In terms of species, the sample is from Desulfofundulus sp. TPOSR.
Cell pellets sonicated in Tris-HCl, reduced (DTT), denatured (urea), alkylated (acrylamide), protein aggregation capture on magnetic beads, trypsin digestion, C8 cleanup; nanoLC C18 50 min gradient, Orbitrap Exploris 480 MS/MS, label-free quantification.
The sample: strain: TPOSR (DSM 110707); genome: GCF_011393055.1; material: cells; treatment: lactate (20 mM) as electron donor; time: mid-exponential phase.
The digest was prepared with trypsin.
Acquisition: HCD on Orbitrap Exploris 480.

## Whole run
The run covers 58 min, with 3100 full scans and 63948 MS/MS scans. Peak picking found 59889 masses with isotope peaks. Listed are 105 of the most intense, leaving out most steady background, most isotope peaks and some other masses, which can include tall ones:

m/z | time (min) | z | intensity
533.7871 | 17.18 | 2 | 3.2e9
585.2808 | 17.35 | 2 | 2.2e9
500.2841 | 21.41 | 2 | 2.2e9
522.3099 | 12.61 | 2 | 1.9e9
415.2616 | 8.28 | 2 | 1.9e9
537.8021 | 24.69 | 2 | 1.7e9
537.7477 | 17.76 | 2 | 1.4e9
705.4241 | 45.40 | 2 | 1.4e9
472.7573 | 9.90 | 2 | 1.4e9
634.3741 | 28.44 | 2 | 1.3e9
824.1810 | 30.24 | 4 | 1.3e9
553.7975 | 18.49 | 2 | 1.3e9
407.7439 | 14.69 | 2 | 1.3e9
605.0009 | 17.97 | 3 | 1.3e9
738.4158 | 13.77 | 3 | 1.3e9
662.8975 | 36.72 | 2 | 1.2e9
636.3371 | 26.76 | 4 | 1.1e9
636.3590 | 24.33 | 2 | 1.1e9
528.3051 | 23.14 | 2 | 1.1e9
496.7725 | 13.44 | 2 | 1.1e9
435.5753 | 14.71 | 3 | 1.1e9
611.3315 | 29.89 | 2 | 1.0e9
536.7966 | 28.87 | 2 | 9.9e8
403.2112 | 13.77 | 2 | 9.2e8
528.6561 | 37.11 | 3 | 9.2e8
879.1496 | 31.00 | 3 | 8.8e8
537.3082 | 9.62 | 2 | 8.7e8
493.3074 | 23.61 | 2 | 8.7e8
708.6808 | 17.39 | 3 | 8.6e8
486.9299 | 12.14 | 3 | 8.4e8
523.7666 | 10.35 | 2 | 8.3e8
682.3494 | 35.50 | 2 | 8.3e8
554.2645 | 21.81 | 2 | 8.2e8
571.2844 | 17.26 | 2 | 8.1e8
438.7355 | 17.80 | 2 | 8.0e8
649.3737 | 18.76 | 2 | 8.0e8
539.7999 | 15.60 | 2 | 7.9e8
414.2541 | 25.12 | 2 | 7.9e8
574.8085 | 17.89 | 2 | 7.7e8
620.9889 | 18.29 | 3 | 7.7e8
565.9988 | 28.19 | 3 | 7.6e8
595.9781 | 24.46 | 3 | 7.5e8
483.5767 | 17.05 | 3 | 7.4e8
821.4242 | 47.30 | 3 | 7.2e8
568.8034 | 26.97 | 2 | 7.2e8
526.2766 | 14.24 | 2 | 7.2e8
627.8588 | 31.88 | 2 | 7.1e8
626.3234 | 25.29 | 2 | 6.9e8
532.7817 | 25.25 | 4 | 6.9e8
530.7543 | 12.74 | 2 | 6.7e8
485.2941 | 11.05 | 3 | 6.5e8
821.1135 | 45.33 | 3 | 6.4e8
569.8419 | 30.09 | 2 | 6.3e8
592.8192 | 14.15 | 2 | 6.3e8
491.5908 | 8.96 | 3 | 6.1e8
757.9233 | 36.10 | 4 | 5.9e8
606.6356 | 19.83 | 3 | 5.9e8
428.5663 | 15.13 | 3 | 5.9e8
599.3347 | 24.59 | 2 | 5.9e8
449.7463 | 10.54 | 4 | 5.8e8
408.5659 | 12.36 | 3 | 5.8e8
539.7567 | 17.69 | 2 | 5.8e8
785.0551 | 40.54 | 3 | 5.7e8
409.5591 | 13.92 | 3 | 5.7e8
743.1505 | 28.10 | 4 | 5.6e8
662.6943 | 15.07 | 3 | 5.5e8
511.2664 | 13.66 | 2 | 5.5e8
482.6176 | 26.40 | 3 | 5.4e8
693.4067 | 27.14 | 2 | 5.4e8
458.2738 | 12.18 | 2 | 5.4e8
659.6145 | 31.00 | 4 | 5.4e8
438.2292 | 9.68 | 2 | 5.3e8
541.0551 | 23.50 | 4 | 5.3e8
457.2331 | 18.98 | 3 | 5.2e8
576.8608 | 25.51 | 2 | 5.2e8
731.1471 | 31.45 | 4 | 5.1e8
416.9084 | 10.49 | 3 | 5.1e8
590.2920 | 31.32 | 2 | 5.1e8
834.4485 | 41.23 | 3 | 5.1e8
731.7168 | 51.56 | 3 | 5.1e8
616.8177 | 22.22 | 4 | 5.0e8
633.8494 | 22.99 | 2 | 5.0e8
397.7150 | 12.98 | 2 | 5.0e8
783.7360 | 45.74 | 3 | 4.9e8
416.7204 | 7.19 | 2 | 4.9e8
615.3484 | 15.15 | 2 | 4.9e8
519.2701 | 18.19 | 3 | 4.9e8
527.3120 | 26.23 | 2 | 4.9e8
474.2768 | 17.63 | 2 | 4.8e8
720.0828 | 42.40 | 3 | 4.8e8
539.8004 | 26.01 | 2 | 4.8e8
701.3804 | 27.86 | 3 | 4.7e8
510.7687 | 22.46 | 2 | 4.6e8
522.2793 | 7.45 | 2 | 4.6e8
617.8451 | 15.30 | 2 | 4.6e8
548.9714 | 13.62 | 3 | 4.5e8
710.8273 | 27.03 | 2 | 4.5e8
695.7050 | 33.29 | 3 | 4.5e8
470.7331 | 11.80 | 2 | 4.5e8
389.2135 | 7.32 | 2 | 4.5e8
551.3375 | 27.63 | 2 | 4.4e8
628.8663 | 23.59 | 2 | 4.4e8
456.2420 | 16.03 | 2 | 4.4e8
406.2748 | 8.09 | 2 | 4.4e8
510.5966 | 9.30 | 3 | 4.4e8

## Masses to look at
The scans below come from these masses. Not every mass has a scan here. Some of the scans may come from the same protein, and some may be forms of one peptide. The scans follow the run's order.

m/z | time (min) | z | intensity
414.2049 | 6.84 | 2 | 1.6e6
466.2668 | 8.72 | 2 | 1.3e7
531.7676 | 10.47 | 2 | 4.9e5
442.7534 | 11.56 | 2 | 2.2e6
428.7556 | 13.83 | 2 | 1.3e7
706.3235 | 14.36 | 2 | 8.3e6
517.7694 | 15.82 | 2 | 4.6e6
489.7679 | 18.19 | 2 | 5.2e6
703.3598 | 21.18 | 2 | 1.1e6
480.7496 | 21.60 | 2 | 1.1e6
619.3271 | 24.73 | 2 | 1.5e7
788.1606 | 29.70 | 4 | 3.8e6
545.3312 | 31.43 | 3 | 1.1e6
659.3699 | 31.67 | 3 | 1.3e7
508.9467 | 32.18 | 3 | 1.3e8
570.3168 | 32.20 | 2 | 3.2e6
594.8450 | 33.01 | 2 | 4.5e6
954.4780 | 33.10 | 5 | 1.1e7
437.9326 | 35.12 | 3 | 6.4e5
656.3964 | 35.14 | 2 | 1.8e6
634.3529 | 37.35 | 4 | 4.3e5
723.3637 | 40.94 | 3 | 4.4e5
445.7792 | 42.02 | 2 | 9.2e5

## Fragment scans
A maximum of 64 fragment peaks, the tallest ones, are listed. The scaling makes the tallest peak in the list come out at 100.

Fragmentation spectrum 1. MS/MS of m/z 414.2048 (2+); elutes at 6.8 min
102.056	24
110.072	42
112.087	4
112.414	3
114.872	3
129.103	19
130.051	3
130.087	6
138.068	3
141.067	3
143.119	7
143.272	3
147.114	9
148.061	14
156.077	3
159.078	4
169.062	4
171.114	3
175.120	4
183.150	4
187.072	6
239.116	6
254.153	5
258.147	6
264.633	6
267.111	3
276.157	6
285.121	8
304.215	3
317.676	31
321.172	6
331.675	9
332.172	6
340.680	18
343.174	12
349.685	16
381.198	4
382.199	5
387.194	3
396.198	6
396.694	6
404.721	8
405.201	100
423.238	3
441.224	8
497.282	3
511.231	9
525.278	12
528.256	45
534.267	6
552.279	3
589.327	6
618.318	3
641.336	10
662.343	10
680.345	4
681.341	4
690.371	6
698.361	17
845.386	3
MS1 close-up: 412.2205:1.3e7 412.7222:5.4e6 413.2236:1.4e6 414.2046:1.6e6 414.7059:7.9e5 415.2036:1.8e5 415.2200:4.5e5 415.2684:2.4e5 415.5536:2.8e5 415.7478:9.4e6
Possible identities:
1. EGLSRHE [almost certain, 99%]
Source protein: Antitoxin (SAMN02745219_03488, A0A1M6MNP8, Desulfofundulus thermosubterraneus)
Ions assigned: a1 = 102.056, Imm-H = 110.072, Imm-R-NH3 = 112.087, y1-H2O = 130.051, int. GL-CO = 143.119, y1 = 148.061, a2 = 159.078, b2-H2O = 169.062, int. GL = 171.114, b2 = 187.072, int. GLS = 258.147, y4 2+ = 264.633, y2-H2O = 267.111, y2 = 285.121, y5 2+ = 321.172, b6-H2O 2+ = 331.675, b6 2+ = 340.680, y6 2+ = 349.685, b4 = 387.194, p-H2O 2+ = 405.201, y3 = 441.224, y4-NH3 = 511.231, b5-H2O = 525.278, y4 = 528.256, y5 = 641.336, b6-H2O = 662.343, b6 = 680.345, y6-NH3 = 681.341, y6 = 698.361

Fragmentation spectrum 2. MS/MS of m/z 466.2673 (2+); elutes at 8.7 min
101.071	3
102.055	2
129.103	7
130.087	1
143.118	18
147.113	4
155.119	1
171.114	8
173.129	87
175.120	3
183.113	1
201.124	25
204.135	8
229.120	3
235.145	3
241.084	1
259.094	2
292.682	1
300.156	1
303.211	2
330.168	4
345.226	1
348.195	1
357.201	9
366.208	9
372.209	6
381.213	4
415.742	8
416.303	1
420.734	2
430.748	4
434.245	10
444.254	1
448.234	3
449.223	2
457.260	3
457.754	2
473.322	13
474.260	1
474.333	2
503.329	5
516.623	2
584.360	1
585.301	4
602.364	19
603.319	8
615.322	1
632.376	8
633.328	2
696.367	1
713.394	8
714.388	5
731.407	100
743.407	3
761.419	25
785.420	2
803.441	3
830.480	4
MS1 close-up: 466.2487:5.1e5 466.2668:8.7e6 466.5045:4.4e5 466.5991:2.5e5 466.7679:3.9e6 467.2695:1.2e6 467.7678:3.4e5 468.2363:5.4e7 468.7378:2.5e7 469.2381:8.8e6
Possible identities:
1. TVEEGLRK [almost certain, 99%]
Source protein: DUF1640 domain-containing protein (SAMN02745219_02317, A0A1M6IH88, Desulfofundulus thermosubterraneus)
Ions assigned: Imm-E = 102.055, y1-H2O = 129.103, y1-NH3 = 130.087, int. GL-CO = 143.118, y1 = 147.113, int. GL = 171.114, a2 = 173.129, b2-H2O = 183.113, b2 = 201.124, int. VE = 229.120, int. EE-H2O = 241.084, int. EE = 259.094, y5-H2O 2+ = 292.682, int. EGL = 300.156, b3 = 330.168, y6-H2O 2+ = 357.201, y6 2+ = 366.208, y7 2+ = 415.742, y3 = 416.303, p-H2O 2+ = 457.260, p-NH3 2+ = 457.754, y4 = 473.322, y5-H2O = 584.360, y5 = 602.364, y6-H2O = 713.394, y6-NH3 = 714.388, y6 = 731.407, b7 = 785.420, y7 = 830.480

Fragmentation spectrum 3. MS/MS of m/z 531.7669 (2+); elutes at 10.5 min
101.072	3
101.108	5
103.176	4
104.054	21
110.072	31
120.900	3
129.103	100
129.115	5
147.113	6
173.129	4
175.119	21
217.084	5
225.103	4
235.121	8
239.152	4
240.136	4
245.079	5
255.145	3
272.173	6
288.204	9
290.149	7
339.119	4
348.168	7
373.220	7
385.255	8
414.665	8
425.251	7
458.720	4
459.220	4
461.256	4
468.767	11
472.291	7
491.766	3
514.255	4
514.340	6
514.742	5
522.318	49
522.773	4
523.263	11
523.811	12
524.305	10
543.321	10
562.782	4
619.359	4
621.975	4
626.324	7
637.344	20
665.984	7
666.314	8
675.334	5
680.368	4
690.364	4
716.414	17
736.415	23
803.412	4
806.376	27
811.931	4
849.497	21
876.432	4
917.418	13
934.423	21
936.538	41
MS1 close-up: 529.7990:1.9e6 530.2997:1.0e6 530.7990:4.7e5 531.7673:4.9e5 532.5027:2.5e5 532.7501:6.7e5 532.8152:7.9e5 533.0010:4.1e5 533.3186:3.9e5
Possible identities:
1. KQMEEELR [almost certain, 99%]
Source protein: PAS domain S-box-containing protein/diguanylate cyclase (GGDEF) domain-containing protein (SAMN02745219_03215, A0A1M6LQD4, Desulfofundulus thermosubterraneus)
Ions assigned: Imm-Q = 101.072, a1 = 101.108, Imm-M = 104.054, Imm-R = 129.115, y1 = 175.119, b2-H2O = 239.152, b2-NH3 = 240.136, y2 = 288.204, y7-H2O 2+ = 458.720, y5 = 675.334, y6 = 806.376, y7-NH3 = 917.418, y7 = 934.423

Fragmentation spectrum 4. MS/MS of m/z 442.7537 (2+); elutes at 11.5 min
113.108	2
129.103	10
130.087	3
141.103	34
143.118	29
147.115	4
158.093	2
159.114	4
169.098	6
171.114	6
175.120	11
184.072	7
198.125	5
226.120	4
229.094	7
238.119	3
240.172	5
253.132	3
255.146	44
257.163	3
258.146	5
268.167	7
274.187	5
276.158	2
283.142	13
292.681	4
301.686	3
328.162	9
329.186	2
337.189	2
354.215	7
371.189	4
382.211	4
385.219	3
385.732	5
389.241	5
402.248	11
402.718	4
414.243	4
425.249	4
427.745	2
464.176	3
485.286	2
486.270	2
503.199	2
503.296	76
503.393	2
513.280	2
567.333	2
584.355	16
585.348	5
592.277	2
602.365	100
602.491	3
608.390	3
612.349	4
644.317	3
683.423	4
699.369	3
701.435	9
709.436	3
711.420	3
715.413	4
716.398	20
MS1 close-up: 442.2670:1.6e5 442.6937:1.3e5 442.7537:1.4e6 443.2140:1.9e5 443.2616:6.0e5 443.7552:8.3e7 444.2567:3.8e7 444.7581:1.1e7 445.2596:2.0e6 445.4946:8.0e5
Possible identities:
1. GGS[Dehydrated]VVTQVR [highly likely, 90%]
Source protein: Indolepyruvate oxidoreductase subunit beta (GFC01_12635, A0A6N7ISJ4, Desulfofundulus thermobenzoicus)
Ions assigned: int. S[Dehydrated]V-CO = 141.103, y1-NH3 = 158.093, int. S[Dehydrated]V = 169.098, y1 = 175.120, b3 = 184.072, int. GS[Dehydrated]V = 226.120, a4 = 255.146, y2-NH3 = 257.163, int. S[Dehydrated]VV = 268.167, y2 = 274.187, b4 = 283.142, y5-H2O 2+ = 292.681, y5 2+ = 301.686, int. VTQ = 329.186, a5 = 354.215, b5 = 382.211, y3-NH3 = 385.219, y7 2+ = 385.732, y3 = 402.248, y8 2+ = 414.243, y4-H2O = 485.286, y4-NH3 = 486.270, y4 = 503.296, y5-H2O = 584.355, y5 = 602.365, y6-H2O = 683.423, y6 = 701.435

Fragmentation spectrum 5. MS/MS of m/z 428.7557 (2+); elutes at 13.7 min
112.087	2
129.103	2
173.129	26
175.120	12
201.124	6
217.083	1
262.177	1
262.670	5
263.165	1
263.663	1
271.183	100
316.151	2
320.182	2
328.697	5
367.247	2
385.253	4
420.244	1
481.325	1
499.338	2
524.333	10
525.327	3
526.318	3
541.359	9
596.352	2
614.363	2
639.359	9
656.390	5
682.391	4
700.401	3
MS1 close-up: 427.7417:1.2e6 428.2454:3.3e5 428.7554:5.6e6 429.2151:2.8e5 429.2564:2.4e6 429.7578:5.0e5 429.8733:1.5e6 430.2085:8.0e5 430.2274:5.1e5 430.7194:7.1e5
Possible identities:
1. SIDPLRR [more likely than not, 65%]
Source protein: 4Fe-4S dicluster domain-containing protein (SAMN02745219_00994, A0A1M6DTC6, Desulfofundulus thermosubterraneus), if the peptide is right
Ions assigned: Imm-R-NH3 = 112.087, a2 = 173.129, y1 = 175.120, b2 = 201.124, y4-NH3 2+ = 262.670, y4 2+ = 271.183, b3 = 316.151, y5-NH3 2+ = 320.182, y5 2+ = 328.697, int. PLR = 367.247, p-NH3 2+ = 420.244, y4-NH3 = 524.333, y4 = 541.359, y5-NH3 = 639.359, y5 = 656.390, b6 = 682.391

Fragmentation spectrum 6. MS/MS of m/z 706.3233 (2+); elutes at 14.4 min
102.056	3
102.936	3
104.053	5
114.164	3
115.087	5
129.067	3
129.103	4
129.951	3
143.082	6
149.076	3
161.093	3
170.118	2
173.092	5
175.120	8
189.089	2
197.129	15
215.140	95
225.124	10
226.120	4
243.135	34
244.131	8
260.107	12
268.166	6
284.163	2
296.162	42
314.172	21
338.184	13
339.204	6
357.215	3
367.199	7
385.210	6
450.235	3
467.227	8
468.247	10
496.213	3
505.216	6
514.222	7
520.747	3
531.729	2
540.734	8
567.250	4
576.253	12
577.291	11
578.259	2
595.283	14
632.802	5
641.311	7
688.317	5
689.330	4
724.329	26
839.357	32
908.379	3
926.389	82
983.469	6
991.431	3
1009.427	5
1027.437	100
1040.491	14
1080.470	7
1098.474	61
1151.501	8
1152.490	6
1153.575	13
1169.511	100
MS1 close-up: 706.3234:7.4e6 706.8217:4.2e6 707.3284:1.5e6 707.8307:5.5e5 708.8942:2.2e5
Possible identities:
1. EIAATSDEQEYR [almost certain, 99%]
Source protein: DUF1640 domain-containing protein (SAMN02745219_02317, A0A1M6IH88, Desulfofundulus thermosubterraneus)
Ions assigned: a1 = 102.056, int. AA-CO = 115.087, int. AA = 143.082, int. TS-CO = 161.093, int. AT = 173.092, y1 = 175.120, int. TS = 189.089, a2 = 215.140, b2-H2O = 225.124, int. AAT-H2O = 226.120, b2 = 243.135, int. AAT = 244.131, b3-H2O = 296.162, b3 = 314.172, y2 = 338.184, a4 = 357.215, b4-H2O = 367.199, b4 = 385.210, y3 = 467.227, b5-H2O = 468.247, y8-H2O 2+ = 505.216, y8 2+ = 514.222, y9-H2O 2+ = 540.734, y10-H2O 2+ = 576.253, y4-NH3 = 578.259, y4 = 595.283, y11-H2O 2+ = 632.802, b7 = 688.317, y5 = 724.329, y6 = 839.357, y7-H2O = 908.379, y7 = 926.389, y8-H2O = 1009.427, y8 = 1027.437, y9-H2O = 1080.470, y9 = 1098.474, y10-H2O = 1151.501, y10-NH3 = 1152.490, y10 = 1169.511

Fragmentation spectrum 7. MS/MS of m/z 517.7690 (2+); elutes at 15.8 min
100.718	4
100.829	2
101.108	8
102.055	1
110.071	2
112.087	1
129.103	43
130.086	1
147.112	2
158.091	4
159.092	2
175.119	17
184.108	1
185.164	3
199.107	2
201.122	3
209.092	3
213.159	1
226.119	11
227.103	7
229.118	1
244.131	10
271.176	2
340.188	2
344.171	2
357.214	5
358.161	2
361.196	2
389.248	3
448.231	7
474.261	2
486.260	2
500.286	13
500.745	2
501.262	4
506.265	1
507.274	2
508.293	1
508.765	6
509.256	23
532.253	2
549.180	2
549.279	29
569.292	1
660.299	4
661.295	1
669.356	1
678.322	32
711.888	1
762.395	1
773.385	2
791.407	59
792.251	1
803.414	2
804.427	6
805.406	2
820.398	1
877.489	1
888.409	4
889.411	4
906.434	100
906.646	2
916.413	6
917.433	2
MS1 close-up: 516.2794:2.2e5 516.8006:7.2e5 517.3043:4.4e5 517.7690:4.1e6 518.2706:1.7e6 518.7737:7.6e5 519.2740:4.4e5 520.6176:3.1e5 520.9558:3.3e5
Possible identities:
1. KDLETSWR [almost certain, 99%]
Source protein: Uncharacterized protein (SAMN02745219_03492, A0A1M6MPA7, Desulfofundulus thermosubterraneus)
Ions assigned: a1 = 101.108, Imm-E = 102.055, Imm-R-NH3 = 112.087, y1-NH3 = 158.091, Imm-W = 159.092, y1 = 175.119, int. DL-CO = 201.122, b2-H2O = 226.119, b2-NH3 = 227.103, int. DL = 229.118, b2 = 244.131, b3-NH3 = 340.188, y2-NH3 = 344.171, b3 = 357.214, int. DLE = 358.161, y2 = 361.196, y3 = 448.231, b4 = 486.260, p-H2O 2+ = 508.765, p-NH3 2+ = 509.256, y4-NH3 = 532.253, y4 = 549.279, b5-H2O = 569.292, y5-NH3 = 661.295, y5 = 678.322, y6 = 791.407, y7-NH3 = 889.411, y7 = 906.434

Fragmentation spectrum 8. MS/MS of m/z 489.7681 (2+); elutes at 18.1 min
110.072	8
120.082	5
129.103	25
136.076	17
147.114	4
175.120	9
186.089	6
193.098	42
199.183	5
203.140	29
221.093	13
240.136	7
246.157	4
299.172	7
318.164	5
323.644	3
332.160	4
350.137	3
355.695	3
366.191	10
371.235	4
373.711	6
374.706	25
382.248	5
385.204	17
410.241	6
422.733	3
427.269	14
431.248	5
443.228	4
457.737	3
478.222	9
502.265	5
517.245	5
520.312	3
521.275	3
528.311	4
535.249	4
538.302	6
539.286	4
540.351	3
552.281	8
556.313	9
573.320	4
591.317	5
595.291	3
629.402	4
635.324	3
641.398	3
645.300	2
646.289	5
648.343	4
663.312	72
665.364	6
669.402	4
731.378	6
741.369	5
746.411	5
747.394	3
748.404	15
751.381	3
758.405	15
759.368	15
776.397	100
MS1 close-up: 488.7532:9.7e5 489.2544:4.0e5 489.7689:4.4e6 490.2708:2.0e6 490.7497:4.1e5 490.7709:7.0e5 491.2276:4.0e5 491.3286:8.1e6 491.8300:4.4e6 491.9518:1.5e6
Possible identities:
1. GYEKGQLLA [almost certain, 99%]
Source protein: 4Fe-4S dicluster domain-containing protein (SAMN02745219_00994, A0A1M6DTC6, Desulfofundulus thermosubterraneus)
Ions assigned: Imm-Y = 136.076, int. GQ = 186.089, a2 = 193.098, y2 = 203.140, b2 = 221.093, int. GQL = 299.172, b6-NH3 2+ = 323.644, b6 2+ = 332.160, b3 = 350.137, int. KGQL = 427.269, int. EKGQ = 443.228, b5-H2O = 517.245, b5 = 535.249, y6 = 629.402, b6-H2O = 645.300, b6-NH3 = 646.289, b6 = 663.312, a7 = 748.404, b7-NH3 = 759.368, b7 = 776.397

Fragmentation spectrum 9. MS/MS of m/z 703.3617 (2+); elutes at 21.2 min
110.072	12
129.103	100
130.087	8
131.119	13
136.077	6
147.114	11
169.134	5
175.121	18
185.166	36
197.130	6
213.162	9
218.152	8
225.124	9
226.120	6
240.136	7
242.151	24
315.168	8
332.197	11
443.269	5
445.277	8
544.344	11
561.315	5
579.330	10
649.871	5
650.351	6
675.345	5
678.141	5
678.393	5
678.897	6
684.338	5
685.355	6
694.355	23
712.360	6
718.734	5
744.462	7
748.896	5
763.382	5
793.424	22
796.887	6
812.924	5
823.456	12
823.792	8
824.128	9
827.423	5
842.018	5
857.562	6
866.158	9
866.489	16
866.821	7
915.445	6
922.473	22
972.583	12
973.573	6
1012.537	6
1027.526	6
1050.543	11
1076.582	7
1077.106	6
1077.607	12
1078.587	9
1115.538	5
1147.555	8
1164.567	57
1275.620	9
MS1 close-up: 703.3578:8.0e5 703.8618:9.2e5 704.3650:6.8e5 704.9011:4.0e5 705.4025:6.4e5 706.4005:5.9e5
Possible identities:
1. IQNQEVDQLYR [almost certain, 99%]
Source protein: Uncharacterized protein (SAMN02745219_03492, A0A1M6MPA7, Desulfofundulus thermosubterraneus)
Ions assigned: Imm-Y = 136.077, y1 = 175.121, b2-NH3 = 225.124, b2 = 242.151, y4-H2O = 561.315, y4 = 579.330, y5 = 694.355, b6 = 712.360, y6 = 793.424, y7 = 922.473, y9-NH3 = 1147.555, y9 = 1164.567, y10-NH3 = 1275.620

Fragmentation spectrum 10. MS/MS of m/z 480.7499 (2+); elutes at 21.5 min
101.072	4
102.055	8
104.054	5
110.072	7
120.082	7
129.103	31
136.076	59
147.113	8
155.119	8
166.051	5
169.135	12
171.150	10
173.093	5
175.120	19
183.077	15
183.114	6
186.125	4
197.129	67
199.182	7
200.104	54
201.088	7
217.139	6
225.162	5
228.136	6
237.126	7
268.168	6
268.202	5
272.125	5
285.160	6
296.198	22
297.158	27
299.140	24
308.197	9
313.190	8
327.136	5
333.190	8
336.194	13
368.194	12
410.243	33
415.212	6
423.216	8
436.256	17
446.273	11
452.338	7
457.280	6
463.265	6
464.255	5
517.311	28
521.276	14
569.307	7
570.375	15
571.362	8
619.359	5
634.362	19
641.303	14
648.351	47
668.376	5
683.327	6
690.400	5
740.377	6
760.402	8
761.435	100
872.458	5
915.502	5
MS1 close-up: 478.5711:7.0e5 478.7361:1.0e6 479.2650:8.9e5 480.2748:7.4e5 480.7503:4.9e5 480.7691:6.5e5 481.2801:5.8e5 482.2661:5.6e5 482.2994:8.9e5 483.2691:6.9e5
Possible identities:
1. YYIGGLM[Oxidation]K [almost certain, 98%]
Source protein: Glutamine synthetase (SAMN02745219_02634, A0A1M6JKH3, Desulfofundulus thermosubterraneus)
Ions assigned: Imm-M = 104.054, y1-H2O = 129.103, Imm-Y = 136.076, y1 = 147.113, a2 = 299.140, b2 = 327.136, y5-CH4SO = 457.280, y4 = 464.255, y5 = 521.276, y6 = 634.362

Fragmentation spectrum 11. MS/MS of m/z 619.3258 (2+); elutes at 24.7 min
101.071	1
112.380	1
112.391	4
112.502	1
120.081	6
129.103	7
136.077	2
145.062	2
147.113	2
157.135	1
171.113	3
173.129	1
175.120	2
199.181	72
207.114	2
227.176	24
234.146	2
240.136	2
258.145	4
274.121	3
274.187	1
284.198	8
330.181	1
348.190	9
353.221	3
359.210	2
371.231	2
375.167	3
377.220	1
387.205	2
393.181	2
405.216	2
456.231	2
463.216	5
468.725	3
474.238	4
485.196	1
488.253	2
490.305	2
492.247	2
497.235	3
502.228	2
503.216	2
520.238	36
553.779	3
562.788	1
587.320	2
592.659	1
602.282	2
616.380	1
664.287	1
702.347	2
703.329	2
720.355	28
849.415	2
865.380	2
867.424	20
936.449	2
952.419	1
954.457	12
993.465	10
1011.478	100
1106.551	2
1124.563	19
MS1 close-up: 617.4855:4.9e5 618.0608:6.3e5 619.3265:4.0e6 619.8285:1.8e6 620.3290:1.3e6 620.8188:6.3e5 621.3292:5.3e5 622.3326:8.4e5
Possible identities:
1. ILGSFTVGDNSK [almost certain, 99%]
Source protein: Serine acetyltransferase (SAMN02745219_01609, A0A1M6G3C2, Desulfofundulus thermosubterraneus)
Ions assigned: Imm-F = 120.081, y1-H2O = 129.103, int. GS = 145.062, y1 = 147.113, int. LG = 171.113, a2 = 199.181, b2 = 227.176, y2 = 234.146, int. LGS-H2O = 240.136, int. LGS = 258.145, b3 = 284.198, y3-H2O = 330.181, y3 = 348.190, b4-H2O = 353.221, b4 = 371.231, int. GSFT = 393.181, int. LGSF = 405.216, y4 = 463.216, y9-H2O 2+ = 468.725, y10-H2O 2+ = 497.235, y5-H2O = 502.228, y5-NH3 = 503.216, y5 = 520.238, y11-H2O 2+ = 553.779, y11 2+ = 562.788, y6-NH3 = 602.282, y7-H2O = 702.347, y7-NH3 = 703.329, y7 = 720.355, y8-H2O = 849.415, y8 = 867.424, y9-H2O = 936.449, y9 = 954.457, y10-H2O = 993.465, y10 = 1011.478, y11-H2O = 1106.551, y11 = 1124.563

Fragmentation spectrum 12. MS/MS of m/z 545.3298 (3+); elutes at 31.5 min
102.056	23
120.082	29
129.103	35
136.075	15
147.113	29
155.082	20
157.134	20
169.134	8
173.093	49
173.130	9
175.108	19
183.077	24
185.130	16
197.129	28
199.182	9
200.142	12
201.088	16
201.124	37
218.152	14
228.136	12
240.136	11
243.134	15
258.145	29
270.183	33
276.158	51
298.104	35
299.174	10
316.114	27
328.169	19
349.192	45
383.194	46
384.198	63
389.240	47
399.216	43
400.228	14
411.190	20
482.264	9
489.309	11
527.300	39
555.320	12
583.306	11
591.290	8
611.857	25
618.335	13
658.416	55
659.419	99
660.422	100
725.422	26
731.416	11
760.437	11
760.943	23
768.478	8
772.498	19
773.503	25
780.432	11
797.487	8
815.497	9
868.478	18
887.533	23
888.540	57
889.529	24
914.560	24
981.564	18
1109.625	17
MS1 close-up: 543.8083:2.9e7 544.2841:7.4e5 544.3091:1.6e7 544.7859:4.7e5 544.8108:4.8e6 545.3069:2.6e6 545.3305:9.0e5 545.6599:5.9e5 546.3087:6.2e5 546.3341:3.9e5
Possible identities:
1. LANILQLHIWERK [highly likely, 90%]
Source protein: PAS domain S-box-containing protein/diguanylate cyclase (GGDEF) domain-containing protein (SAMN02745219_03215, A0A1M6LQD4, Desulfofundulus thermosubterraneus)
Ions assigned: Imm-E = 102.056, y1-H2O = 129.103, y1 = 147.113, a2 = 157.134, b2 = 185.130, b3 = 299.174, y8 2+ = 555.320, y9 2+ = 611.857, y4 = 618.335, y11 2+ = 725.422, y5 = 731.416, y12 2+ = 760.943, y6 = 868.478, y7 = 981.564, y8 = 1109.625

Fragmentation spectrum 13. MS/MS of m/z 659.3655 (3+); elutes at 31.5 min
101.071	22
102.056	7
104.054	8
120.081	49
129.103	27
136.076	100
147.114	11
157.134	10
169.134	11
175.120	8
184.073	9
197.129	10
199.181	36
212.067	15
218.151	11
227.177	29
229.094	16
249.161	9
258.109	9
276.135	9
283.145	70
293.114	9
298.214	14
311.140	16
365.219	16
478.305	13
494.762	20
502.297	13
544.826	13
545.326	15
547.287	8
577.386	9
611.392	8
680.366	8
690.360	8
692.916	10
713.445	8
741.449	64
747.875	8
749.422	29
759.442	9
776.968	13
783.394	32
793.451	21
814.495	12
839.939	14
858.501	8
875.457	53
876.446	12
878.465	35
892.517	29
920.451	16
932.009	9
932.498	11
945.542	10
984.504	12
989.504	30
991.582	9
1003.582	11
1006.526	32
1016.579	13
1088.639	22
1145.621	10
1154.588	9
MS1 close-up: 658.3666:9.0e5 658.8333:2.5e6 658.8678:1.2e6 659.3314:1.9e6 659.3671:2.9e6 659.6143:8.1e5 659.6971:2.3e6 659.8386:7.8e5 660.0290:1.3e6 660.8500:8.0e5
Possible identities:
1. ILAIAN[Deamidated]AYEAMTAGRPGKK [almost certain, 98%]
Source protein: PAS domain S-box-containing protein/diguanylate cyclase (GGDEF) domain-containing protein (SAMN02745219_03215, A0A1M6LQD4, Desulfofundulus thermosubterraneus)
Ions assigned: Imm-E = 102.056, Imm-M = 104.054, y1-H2O = 129.103, Imm-Y = 136.076, y1 = 147.114, a2 = 199.181, b2 = 227.177, int. AN[Deamidated]A = 258.109, b3 = 298.214, y13 2+ = 690.360, y7 = 713.445, y14 2+ = 747.875, y15 2+ = 783.394, y8 = 814.495, y16 2+ = 839.939, y17 2+ = 875.457, y18 2+ = 932.009, y9 = 945.542, y10 = 1016.579, y11 = 1145.621

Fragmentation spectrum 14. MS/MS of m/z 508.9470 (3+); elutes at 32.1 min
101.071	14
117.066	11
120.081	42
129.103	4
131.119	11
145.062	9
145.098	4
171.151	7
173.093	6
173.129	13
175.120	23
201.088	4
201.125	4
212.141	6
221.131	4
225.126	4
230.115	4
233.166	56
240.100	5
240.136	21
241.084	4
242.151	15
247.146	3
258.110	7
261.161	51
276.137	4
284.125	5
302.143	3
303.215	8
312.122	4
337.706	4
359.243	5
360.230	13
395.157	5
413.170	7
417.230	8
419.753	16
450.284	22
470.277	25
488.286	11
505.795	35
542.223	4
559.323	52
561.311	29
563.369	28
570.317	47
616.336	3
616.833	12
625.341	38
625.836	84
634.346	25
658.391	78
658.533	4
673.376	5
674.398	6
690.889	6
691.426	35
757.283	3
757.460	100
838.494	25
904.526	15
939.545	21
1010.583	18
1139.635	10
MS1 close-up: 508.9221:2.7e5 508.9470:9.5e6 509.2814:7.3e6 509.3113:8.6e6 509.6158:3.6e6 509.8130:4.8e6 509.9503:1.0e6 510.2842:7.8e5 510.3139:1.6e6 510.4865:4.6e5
Possible identities:
1. GSLQEATFQLFKR [almost certain, 99%]
Source protein: ATP phosphoribosyltransferase (hisG, A0A6N7ITV0, Desulfofundulus thermobenzoicus)
Ions assigned: Imm-Q = 101.071, a2 = 117.066, Imm-F = 120.081, b2 = 145.062, int. AT-CO = 145.098, int. AT = 173.093, int. SL-CO = 173.129, y1 = 175.120, int. EA = 201.088, int. SL = 201.125, int. QE-CO = 230.115, int. QE-H2O = 240.100, b3-H2O = 240.136, int. LQ = 242.151, int. QE = 258.110, int. FQ = 276.137, y2 = 303.215, y5-NH3 2+ = 337.706, y6 2+ = 419.753, y3 = 450.284, y7 2+ = 470.277, y8 2+ = 505.795, y9-H2O 2+ = 561.311, y4 = 563.369, y9 2+ = 570.317, y10-H2O 2+ = 625.341, y10-NH3 2+ = 625.836, y10 2+ = 634.346, y5-NH3 = 674.398, y11 2+ = 690.889, y5 = 691.426, y6 = 838.494, y7 = 939.545, y8 = 1010.583, y9 = 1139.635
Probable co-eluting peptide: LFVVAEALR/2 at m/z 509.31, with b2 = 261.161, y3 = 359.243, b3 = 360.230, y4 = 488.286, y5 = 559.323, y6 = 658.391, y7 = 757.460, y8 = 904.526

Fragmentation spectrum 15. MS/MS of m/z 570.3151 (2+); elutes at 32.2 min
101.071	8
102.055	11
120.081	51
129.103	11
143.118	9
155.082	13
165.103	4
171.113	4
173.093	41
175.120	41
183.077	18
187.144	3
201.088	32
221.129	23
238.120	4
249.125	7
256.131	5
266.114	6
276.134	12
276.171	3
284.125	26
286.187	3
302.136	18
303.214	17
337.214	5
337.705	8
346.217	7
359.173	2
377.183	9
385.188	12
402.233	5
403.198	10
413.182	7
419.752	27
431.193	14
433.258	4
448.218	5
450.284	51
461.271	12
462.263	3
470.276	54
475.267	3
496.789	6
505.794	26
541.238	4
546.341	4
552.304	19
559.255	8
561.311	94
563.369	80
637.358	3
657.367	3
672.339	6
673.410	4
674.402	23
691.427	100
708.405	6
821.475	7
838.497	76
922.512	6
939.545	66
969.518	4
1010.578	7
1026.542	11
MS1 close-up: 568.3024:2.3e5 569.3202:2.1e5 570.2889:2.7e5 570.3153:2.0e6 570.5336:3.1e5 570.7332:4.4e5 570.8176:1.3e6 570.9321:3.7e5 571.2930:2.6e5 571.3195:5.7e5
Compared with scan 14, this peptide measures about 385.20 Da lighter. The two peak together, so the shorter may have broken off the longer in the ion source. Shared peaks include scan 14's y4, y5, y6, y6 2+, y7, y7 2+, y8 and y8 2+.
Possible identities:
1. EATFQLFKR [almost certain, 99%]
Source protein: ATP phosphoribosyltransferase (hisG, A0A6N7ITV0, Desulfofundulus thermobenzoicus)
Ions assigned: Imm-Q = 101.071, a1 = 102.055, Imm-F = 120.081, a2 = 173.093, y1 = 175.120, b2-H2O = 183.077, b2 = 201.088, int. TF-CO = 221.129, int. TF = 249.125, int. FQ = 276.134, int. FK = 276.171, b3-H2O = 284.125, y2-NH3 = 286.187, b3 = 302.136, y2 = 303.214, y5-NH3 2+ = 337.705, y5 2+ = 346.217, int. TFQ-H2O = 359.173, int. TFQ = 377.183, y6 2+ = 419.752, b4-H2O = 431.193, y3-NH3 = 433.258, int. ATFQ = 448.218, y3 = 450.284, y7-H2O 2+ = 461.271, y7 2+ = 470.276, y8-H2O 2+ = 496.789, y8 2+ = 505.794, y4-NH3 = 546.341, b5-H2O = 559.255, p-H2O 2+ = 561.311, y4 = 563.369, b6-H2O = 672.339, y5-NH3 = 674.402, y5 = 691.427, y6-NH3 = 821.475, y6 = 838.497, y7-NH3 = 922.512, y7 = 939.545, y8 = 1010.578

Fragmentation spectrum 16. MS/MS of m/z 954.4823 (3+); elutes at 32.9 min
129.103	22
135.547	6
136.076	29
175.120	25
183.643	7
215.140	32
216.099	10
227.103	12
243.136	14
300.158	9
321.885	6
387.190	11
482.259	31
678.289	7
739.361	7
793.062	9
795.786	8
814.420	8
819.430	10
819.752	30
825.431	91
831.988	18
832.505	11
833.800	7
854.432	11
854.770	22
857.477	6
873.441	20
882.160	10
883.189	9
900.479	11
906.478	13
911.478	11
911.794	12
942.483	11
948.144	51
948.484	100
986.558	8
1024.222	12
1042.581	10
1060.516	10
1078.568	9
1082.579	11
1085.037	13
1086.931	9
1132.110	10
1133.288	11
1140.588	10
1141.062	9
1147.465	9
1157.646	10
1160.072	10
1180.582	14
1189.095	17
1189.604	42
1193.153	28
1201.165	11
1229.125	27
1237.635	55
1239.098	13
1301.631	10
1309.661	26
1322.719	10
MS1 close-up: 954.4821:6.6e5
Possible identities:
1. ELGSPPLGNLYLERNEDFLENERR with an M+1 precursor [highly likely, 90%]
Source protein: PAS domain S-box-containing protein/diguanylate cyclase (GGDEF) domain-containing protein (SAMN02745219_03215, A0A1M6LQD4, Desulfofundulus thermosubterraneus)
Ions assigned: Imm-Y = 136.076, y1 = 175.120, a2 = 215.140, b2 = 243.136, b3 = 300.158, b4 = 387.190, y7 2+ = 482.259, y11 2+ = 739.361, y21 3+ = 854.432, y21 3+ iso1 = 854.770, y22 3+ = 873.441, p-H2O 3+ = 948.144, p-NH3 3+ = 948.484, y8-H2O = 1060.516, y18 2+ = 1140.588, y19-NH3 2+ = 1180.582, y19 2+ = 1189.095, y19 2+ iso1 = 1189.604, y20-NH3 2+ = 1229.125, y20 2+ = 1237.635, y22 2+ = 1309.661

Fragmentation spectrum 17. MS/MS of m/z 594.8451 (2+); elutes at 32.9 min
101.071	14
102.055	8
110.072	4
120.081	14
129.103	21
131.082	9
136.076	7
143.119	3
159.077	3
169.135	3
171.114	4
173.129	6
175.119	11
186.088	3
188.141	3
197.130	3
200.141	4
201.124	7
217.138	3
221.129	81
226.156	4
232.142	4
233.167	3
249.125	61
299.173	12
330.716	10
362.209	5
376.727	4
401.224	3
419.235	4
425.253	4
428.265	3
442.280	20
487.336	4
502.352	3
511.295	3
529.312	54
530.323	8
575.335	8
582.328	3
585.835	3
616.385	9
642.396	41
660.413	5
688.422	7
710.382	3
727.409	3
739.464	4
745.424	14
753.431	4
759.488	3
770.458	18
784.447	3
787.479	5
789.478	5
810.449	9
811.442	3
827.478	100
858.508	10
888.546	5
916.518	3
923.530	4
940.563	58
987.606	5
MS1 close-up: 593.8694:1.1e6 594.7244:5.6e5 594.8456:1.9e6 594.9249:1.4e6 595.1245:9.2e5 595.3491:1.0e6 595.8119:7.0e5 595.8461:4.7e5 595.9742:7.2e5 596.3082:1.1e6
Possible identities:
1. TFLGQISPLGR [almost certain, 99%]
Source protein: Lipid II isoglutaminyl synthase (glutamine-hydrolyzing) subunit GatD (gatD, A0A1M6MGD1, Desulfofundulus thermosubterraneus)
Ions assigned: Imm-Q = 101.071, Imm-F = 120.081, int. LG-CO = 143.119, int. LG = 171.114, int. IS-CO = 173.129, y1 = 175.119, int. GQ = 186.088, int. IS = 201.124, a2 = 221.129, y2 = 232.142, b2 = 249.125, int. LGQ = 299.173, b3 = 362.209, y7-H2O 2+ = 376.727, b4-H2O = 401.224, b4 = 419.235, y4-NH3 = 425.253, y4 = 442.280, y5 = 529.312, p-H2O 2+ = 585.835, y6 = 642.396, y7-NH3 = 753.431, y7 = 770.458, y8-NH3 = 810.449, y8 = 827.478, y9-NH3 = 923.530, y9 = 940.563

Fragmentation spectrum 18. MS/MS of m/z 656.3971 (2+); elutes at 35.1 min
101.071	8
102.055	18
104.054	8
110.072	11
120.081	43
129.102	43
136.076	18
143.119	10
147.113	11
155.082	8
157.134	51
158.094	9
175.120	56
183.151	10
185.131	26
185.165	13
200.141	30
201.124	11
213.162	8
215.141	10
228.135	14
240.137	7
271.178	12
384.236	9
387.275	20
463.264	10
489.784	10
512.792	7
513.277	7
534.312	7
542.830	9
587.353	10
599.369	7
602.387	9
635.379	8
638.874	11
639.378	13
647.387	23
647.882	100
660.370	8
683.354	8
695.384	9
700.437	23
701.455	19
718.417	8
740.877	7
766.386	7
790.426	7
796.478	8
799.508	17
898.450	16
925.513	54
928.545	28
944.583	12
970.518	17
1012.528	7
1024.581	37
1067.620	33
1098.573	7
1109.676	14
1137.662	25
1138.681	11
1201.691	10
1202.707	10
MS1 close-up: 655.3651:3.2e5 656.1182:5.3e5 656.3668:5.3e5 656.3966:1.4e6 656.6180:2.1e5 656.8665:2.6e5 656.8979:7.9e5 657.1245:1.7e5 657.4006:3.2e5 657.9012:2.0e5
Possible identities:
1. NIREVLAEVIR [almost certain, 99%]
Source protein: Antitoxin (SAMN02745219_03488, A0A1M6MNP8, Desulfofundulus thermosubterraneus)
Ions assigned: Imm-E = 102.055, int. LA-CO = 157.134, y1-NH3 = 158.094, y1 = 175.120, int. LA = 185.131, int. VL-CO = 185.165, a2 = 200.141, int. VL = 213.162, b2 = 228.135, y2-NH3 = 271.178, b3 = 384.236, y3 = 387.275, b8 2+ = 463.264, b9 2+ = 512.792, b4 = 513.277, y9-NH3 2+ = 534.312, y9 2+ = 542.830, y5 = 587.353, y10 2+ = 599.369, p-H2O 2+ = 647.387, p-NH3 2+ = 647.882, y6 = 700.437, b7 = 796.478, y7 = 799.508, b8 = 925.513, y8 = 928.545, b9 = 1024.581, y9-NH3 = 1067.620, a10 = 1109.676, b10 = 1137.662

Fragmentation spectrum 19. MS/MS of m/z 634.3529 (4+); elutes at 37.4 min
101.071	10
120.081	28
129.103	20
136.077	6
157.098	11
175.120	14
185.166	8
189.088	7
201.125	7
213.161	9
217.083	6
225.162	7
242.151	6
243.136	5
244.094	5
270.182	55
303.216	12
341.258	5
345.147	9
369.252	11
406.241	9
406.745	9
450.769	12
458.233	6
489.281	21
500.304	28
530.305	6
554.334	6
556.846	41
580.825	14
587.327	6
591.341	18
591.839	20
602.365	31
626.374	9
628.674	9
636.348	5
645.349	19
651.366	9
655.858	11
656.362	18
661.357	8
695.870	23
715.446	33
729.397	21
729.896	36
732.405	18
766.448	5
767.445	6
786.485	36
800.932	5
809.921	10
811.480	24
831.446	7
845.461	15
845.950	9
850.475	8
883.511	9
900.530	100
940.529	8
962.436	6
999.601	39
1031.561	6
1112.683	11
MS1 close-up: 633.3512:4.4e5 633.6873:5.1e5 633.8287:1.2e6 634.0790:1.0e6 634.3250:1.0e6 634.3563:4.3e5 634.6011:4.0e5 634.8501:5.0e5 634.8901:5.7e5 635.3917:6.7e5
Possible identities:
1. VPHLVDAIADLTETGSSLKANNLR [highly likely, 90%]
Source protein: ATP phosphoribosyltransferase (hisG, A0A6N7ITV0, Desulfofundulus thermobenzoicus)
Ions assigned: y1 = 175.120, y7-NH3 2+ = 406.241, y7-NH3 2+ iso1 = 406.745, y10 2+ = 530.305, y11 2+ = 580.825, y5 = 587.327, y12-H2O 2+ = 636.348, y12 2+ = 645.349, b6 = 661.357, y13 2+ = 695.870, b14-H2O 2+ = 729.397, b7 = 732.405, y15-H2O 2+ = 800.932, y15 2+ = 809.921, y7-NH3 = 811.480, p 3+ = 845.461, b10 = 1031.561

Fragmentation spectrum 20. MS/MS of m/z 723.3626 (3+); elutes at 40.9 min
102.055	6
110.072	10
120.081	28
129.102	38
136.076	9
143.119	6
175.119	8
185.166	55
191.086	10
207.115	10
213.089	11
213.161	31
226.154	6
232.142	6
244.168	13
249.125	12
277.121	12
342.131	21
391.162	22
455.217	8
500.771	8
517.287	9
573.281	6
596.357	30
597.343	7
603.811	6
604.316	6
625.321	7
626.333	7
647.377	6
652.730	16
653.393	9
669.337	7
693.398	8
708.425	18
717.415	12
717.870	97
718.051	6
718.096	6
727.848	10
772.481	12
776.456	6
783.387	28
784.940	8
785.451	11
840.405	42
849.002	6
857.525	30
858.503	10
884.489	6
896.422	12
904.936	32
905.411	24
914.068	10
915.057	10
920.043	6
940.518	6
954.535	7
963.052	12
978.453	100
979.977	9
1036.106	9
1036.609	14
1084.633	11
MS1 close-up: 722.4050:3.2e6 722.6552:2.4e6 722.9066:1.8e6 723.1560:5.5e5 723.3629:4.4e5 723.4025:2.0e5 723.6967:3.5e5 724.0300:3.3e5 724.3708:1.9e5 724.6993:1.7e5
Possible identities:
1. LVFENMPMVGALSFDREGR [almost certain, 99%]
Source protein: PAS domain S-box-containing protein/diguanylate cyclase (GGDEF) domain-containing protein (SAMN02745219_03215, A0A1M6LQD4, Desulfofundulus thermosubterraneus)
Ions assigned: Imm-E = 102.055, Imm-F = 120.081, y1 = 175.119, a2 = 185.166, b2 = 213.161, y2 = 232.142, int. FE-CO = 249.125, int. FE = 277.121, int. FEN = 391.162, y4 = 517.287, y11 2+ = 603.811, y11 2+ iso1 = 604.316, y12 2+ = 669.337, y13 2+ = 717.870, y14 2+ = 783.387, y15 2+ = 840.405, y16-NH3 2+ = 896.422, y16 2+ = 904.936, y17 2+ = 978.453

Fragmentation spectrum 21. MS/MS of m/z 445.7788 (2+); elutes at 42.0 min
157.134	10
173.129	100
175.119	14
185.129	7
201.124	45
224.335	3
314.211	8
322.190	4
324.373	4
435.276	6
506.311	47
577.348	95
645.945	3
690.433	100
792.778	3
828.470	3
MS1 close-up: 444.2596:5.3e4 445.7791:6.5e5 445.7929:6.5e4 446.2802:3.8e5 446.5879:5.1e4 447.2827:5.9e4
Possible identities:
1. SLLAALFR [almost certain, 99%]
Source protein: PAS domain S-box-containing protein/diguanylate cyclase (GGDEF) domain-containing protein (SAMN02745219_03215, A0A1M6LQD4, Desulfofundulus thermosubterraneus)
Ions assigned: int. LA-CO = 157.134, a2 = 173.129, y1 = 175.119, int. LA = 185.129, b2 = 201.124, b3 = 314.211, y2 = 322.190, y3 = 435.276, y4 = 506.311, y5 = 577.348, y6 = 690.433

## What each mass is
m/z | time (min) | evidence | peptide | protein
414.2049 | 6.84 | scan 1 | EGLSRHE | Antitoxin (A0A1M6MNP8)
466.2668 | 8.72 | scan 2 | TVEEGLRK | DUF1640 domain-containing protein (A0A1M6IH88)
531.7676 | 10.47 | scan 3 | KQMEEELR | PAS domain S-box-containing protein/diguanylate cyclase (GGDEF) domain-containing protein (A0A1M6LQD4)
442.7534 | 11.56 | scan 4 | GGS[Dehydrated]VVTQVR | Indolepyruvate oxidoreductase subunit beta (A0A6N7ISJ4)
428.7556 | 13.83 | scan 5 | SIDPLRR (uncertain) | 4Fe-4S dicluster domain-containing protein (A0A1M6DTC6), if the peptide is right
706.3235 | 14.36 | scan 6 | EIAATSDEQEYR | DUF1640 domain-containing protein (A0A1M6IH88)
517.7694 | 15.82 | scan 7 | KDLETSWR | Uncharacterized protein (A0A1M6MPA7)
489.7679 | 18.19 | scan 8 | GYEKGQLLA | 4Fe-4S dicluster domain-containing protein (A0A1M6DTC6)
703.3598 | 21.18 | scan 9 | IQNQEVDQLYR | Uncharacterized protein (A0A1M6MPA7)
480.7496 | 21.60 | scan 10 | YYIGGLM[Oxidation]K | Glutamine synthetase (A0A1M6JKH3)
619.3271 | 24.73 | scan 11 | ILGSFTVGDNSK | Serine acetyltransferase (A0A1M6G3C2)
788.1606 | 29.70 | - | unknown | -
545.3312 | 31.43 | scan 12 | LANILQLHIWERK | PAS domain S-box-containing protein/diguanylate cyclase (GGDEF) domain-containing protein (A0A1M6LQD4)
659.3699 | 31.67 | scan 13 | ILAIAN[Deamidated]AYEAMTAGRPGKK | PAS domain S-box-containing protein/diguanylate cyclase (GGDEF) domain-containing protein (A0A1M6LQD4)
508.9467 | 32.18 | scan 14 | GSLQEATFQLFKR | hisG
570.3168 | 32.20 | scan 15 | EATFQLFKR | hisG
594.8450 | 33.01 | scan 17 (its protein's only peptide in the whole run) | TFLGQISPLGR | gatD (rests on one peptide)
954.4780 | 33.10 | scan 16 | ELGSPPLGNLYLERNEDFLENERR with an M+1 precursor | PAS domain S-box-containing protein/diguanylate cyclase (GGDEF) domain-containing protein (A0A1M6LQD4)
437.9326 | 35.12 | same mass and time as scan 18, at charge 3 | NIREVLAEVIR | Antitoxin (A0A1M6MNP8)
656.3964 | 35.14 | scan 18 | NIREVLAEVIR | Antitoxin (A0A1M6MNP8)
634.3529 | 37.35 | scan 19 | VPHLVDAIADLTETGSSLKANNLR | hisG
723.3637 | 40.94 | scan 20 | LVFENMPMVGALSFDREGR | PAS domain S-box-containing protein/diguanylate cyclase (GGDEF) domain-containing protein (A0A1M6LQD4)
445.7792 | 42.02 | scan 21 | SLLAALFR | PAS domain S-box-containing protein/diguanylate cyclase (GGDEF) domain-containing protein (A0A1M6LQD4)

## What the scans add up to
- Scans 1 and 18: 2 peptides of Antitoxin (SAMN02745219_03488, A0A1M6MNP8, Desulfofundulus thermosubterraneus). These scans cover residues 12-22 and 94-100 of its 100 residues.
- Scans 2 and 6: 2 peptides of DUF1640 domain-containing protein (SAMN02745219_02317, A0A1M6IH88, Desulfofundulus thermosubterraneus). These scans cover residues 7-18 and 94-101 of its 170 residues.
- Scans 3, 12, 13, 16, 20 and 21: 6 peptides of PAS domain S-box-containing protein/diguanylate cyclase (GGDEF) domain-containing protein (SAMN02745219_03215, A0A1M6LQD4, Desulfofundulus thermosubterraneus). These scans cover residues 86-109, 118-130, 140-158, 249-256, 418-425 and 542-560 of its 604 residues.
- Scans 7 and 9: 2 peptides of Uncharacterized protein (SAMN02745219_03492, A0A1M6MPA7, Desulfofundulus thermosubterraneus). These scans cover residues 111-121 and 149-156 of its 270 residues.
- Scans 14, 15 and 19: 3 peptides of ATP phosphoribosyltransferase (hisG, A0A6N7ITV0, Desulfofundulus thermobenzoicus). These scans cover residues 10-22 and 150-173 of its 289 residues.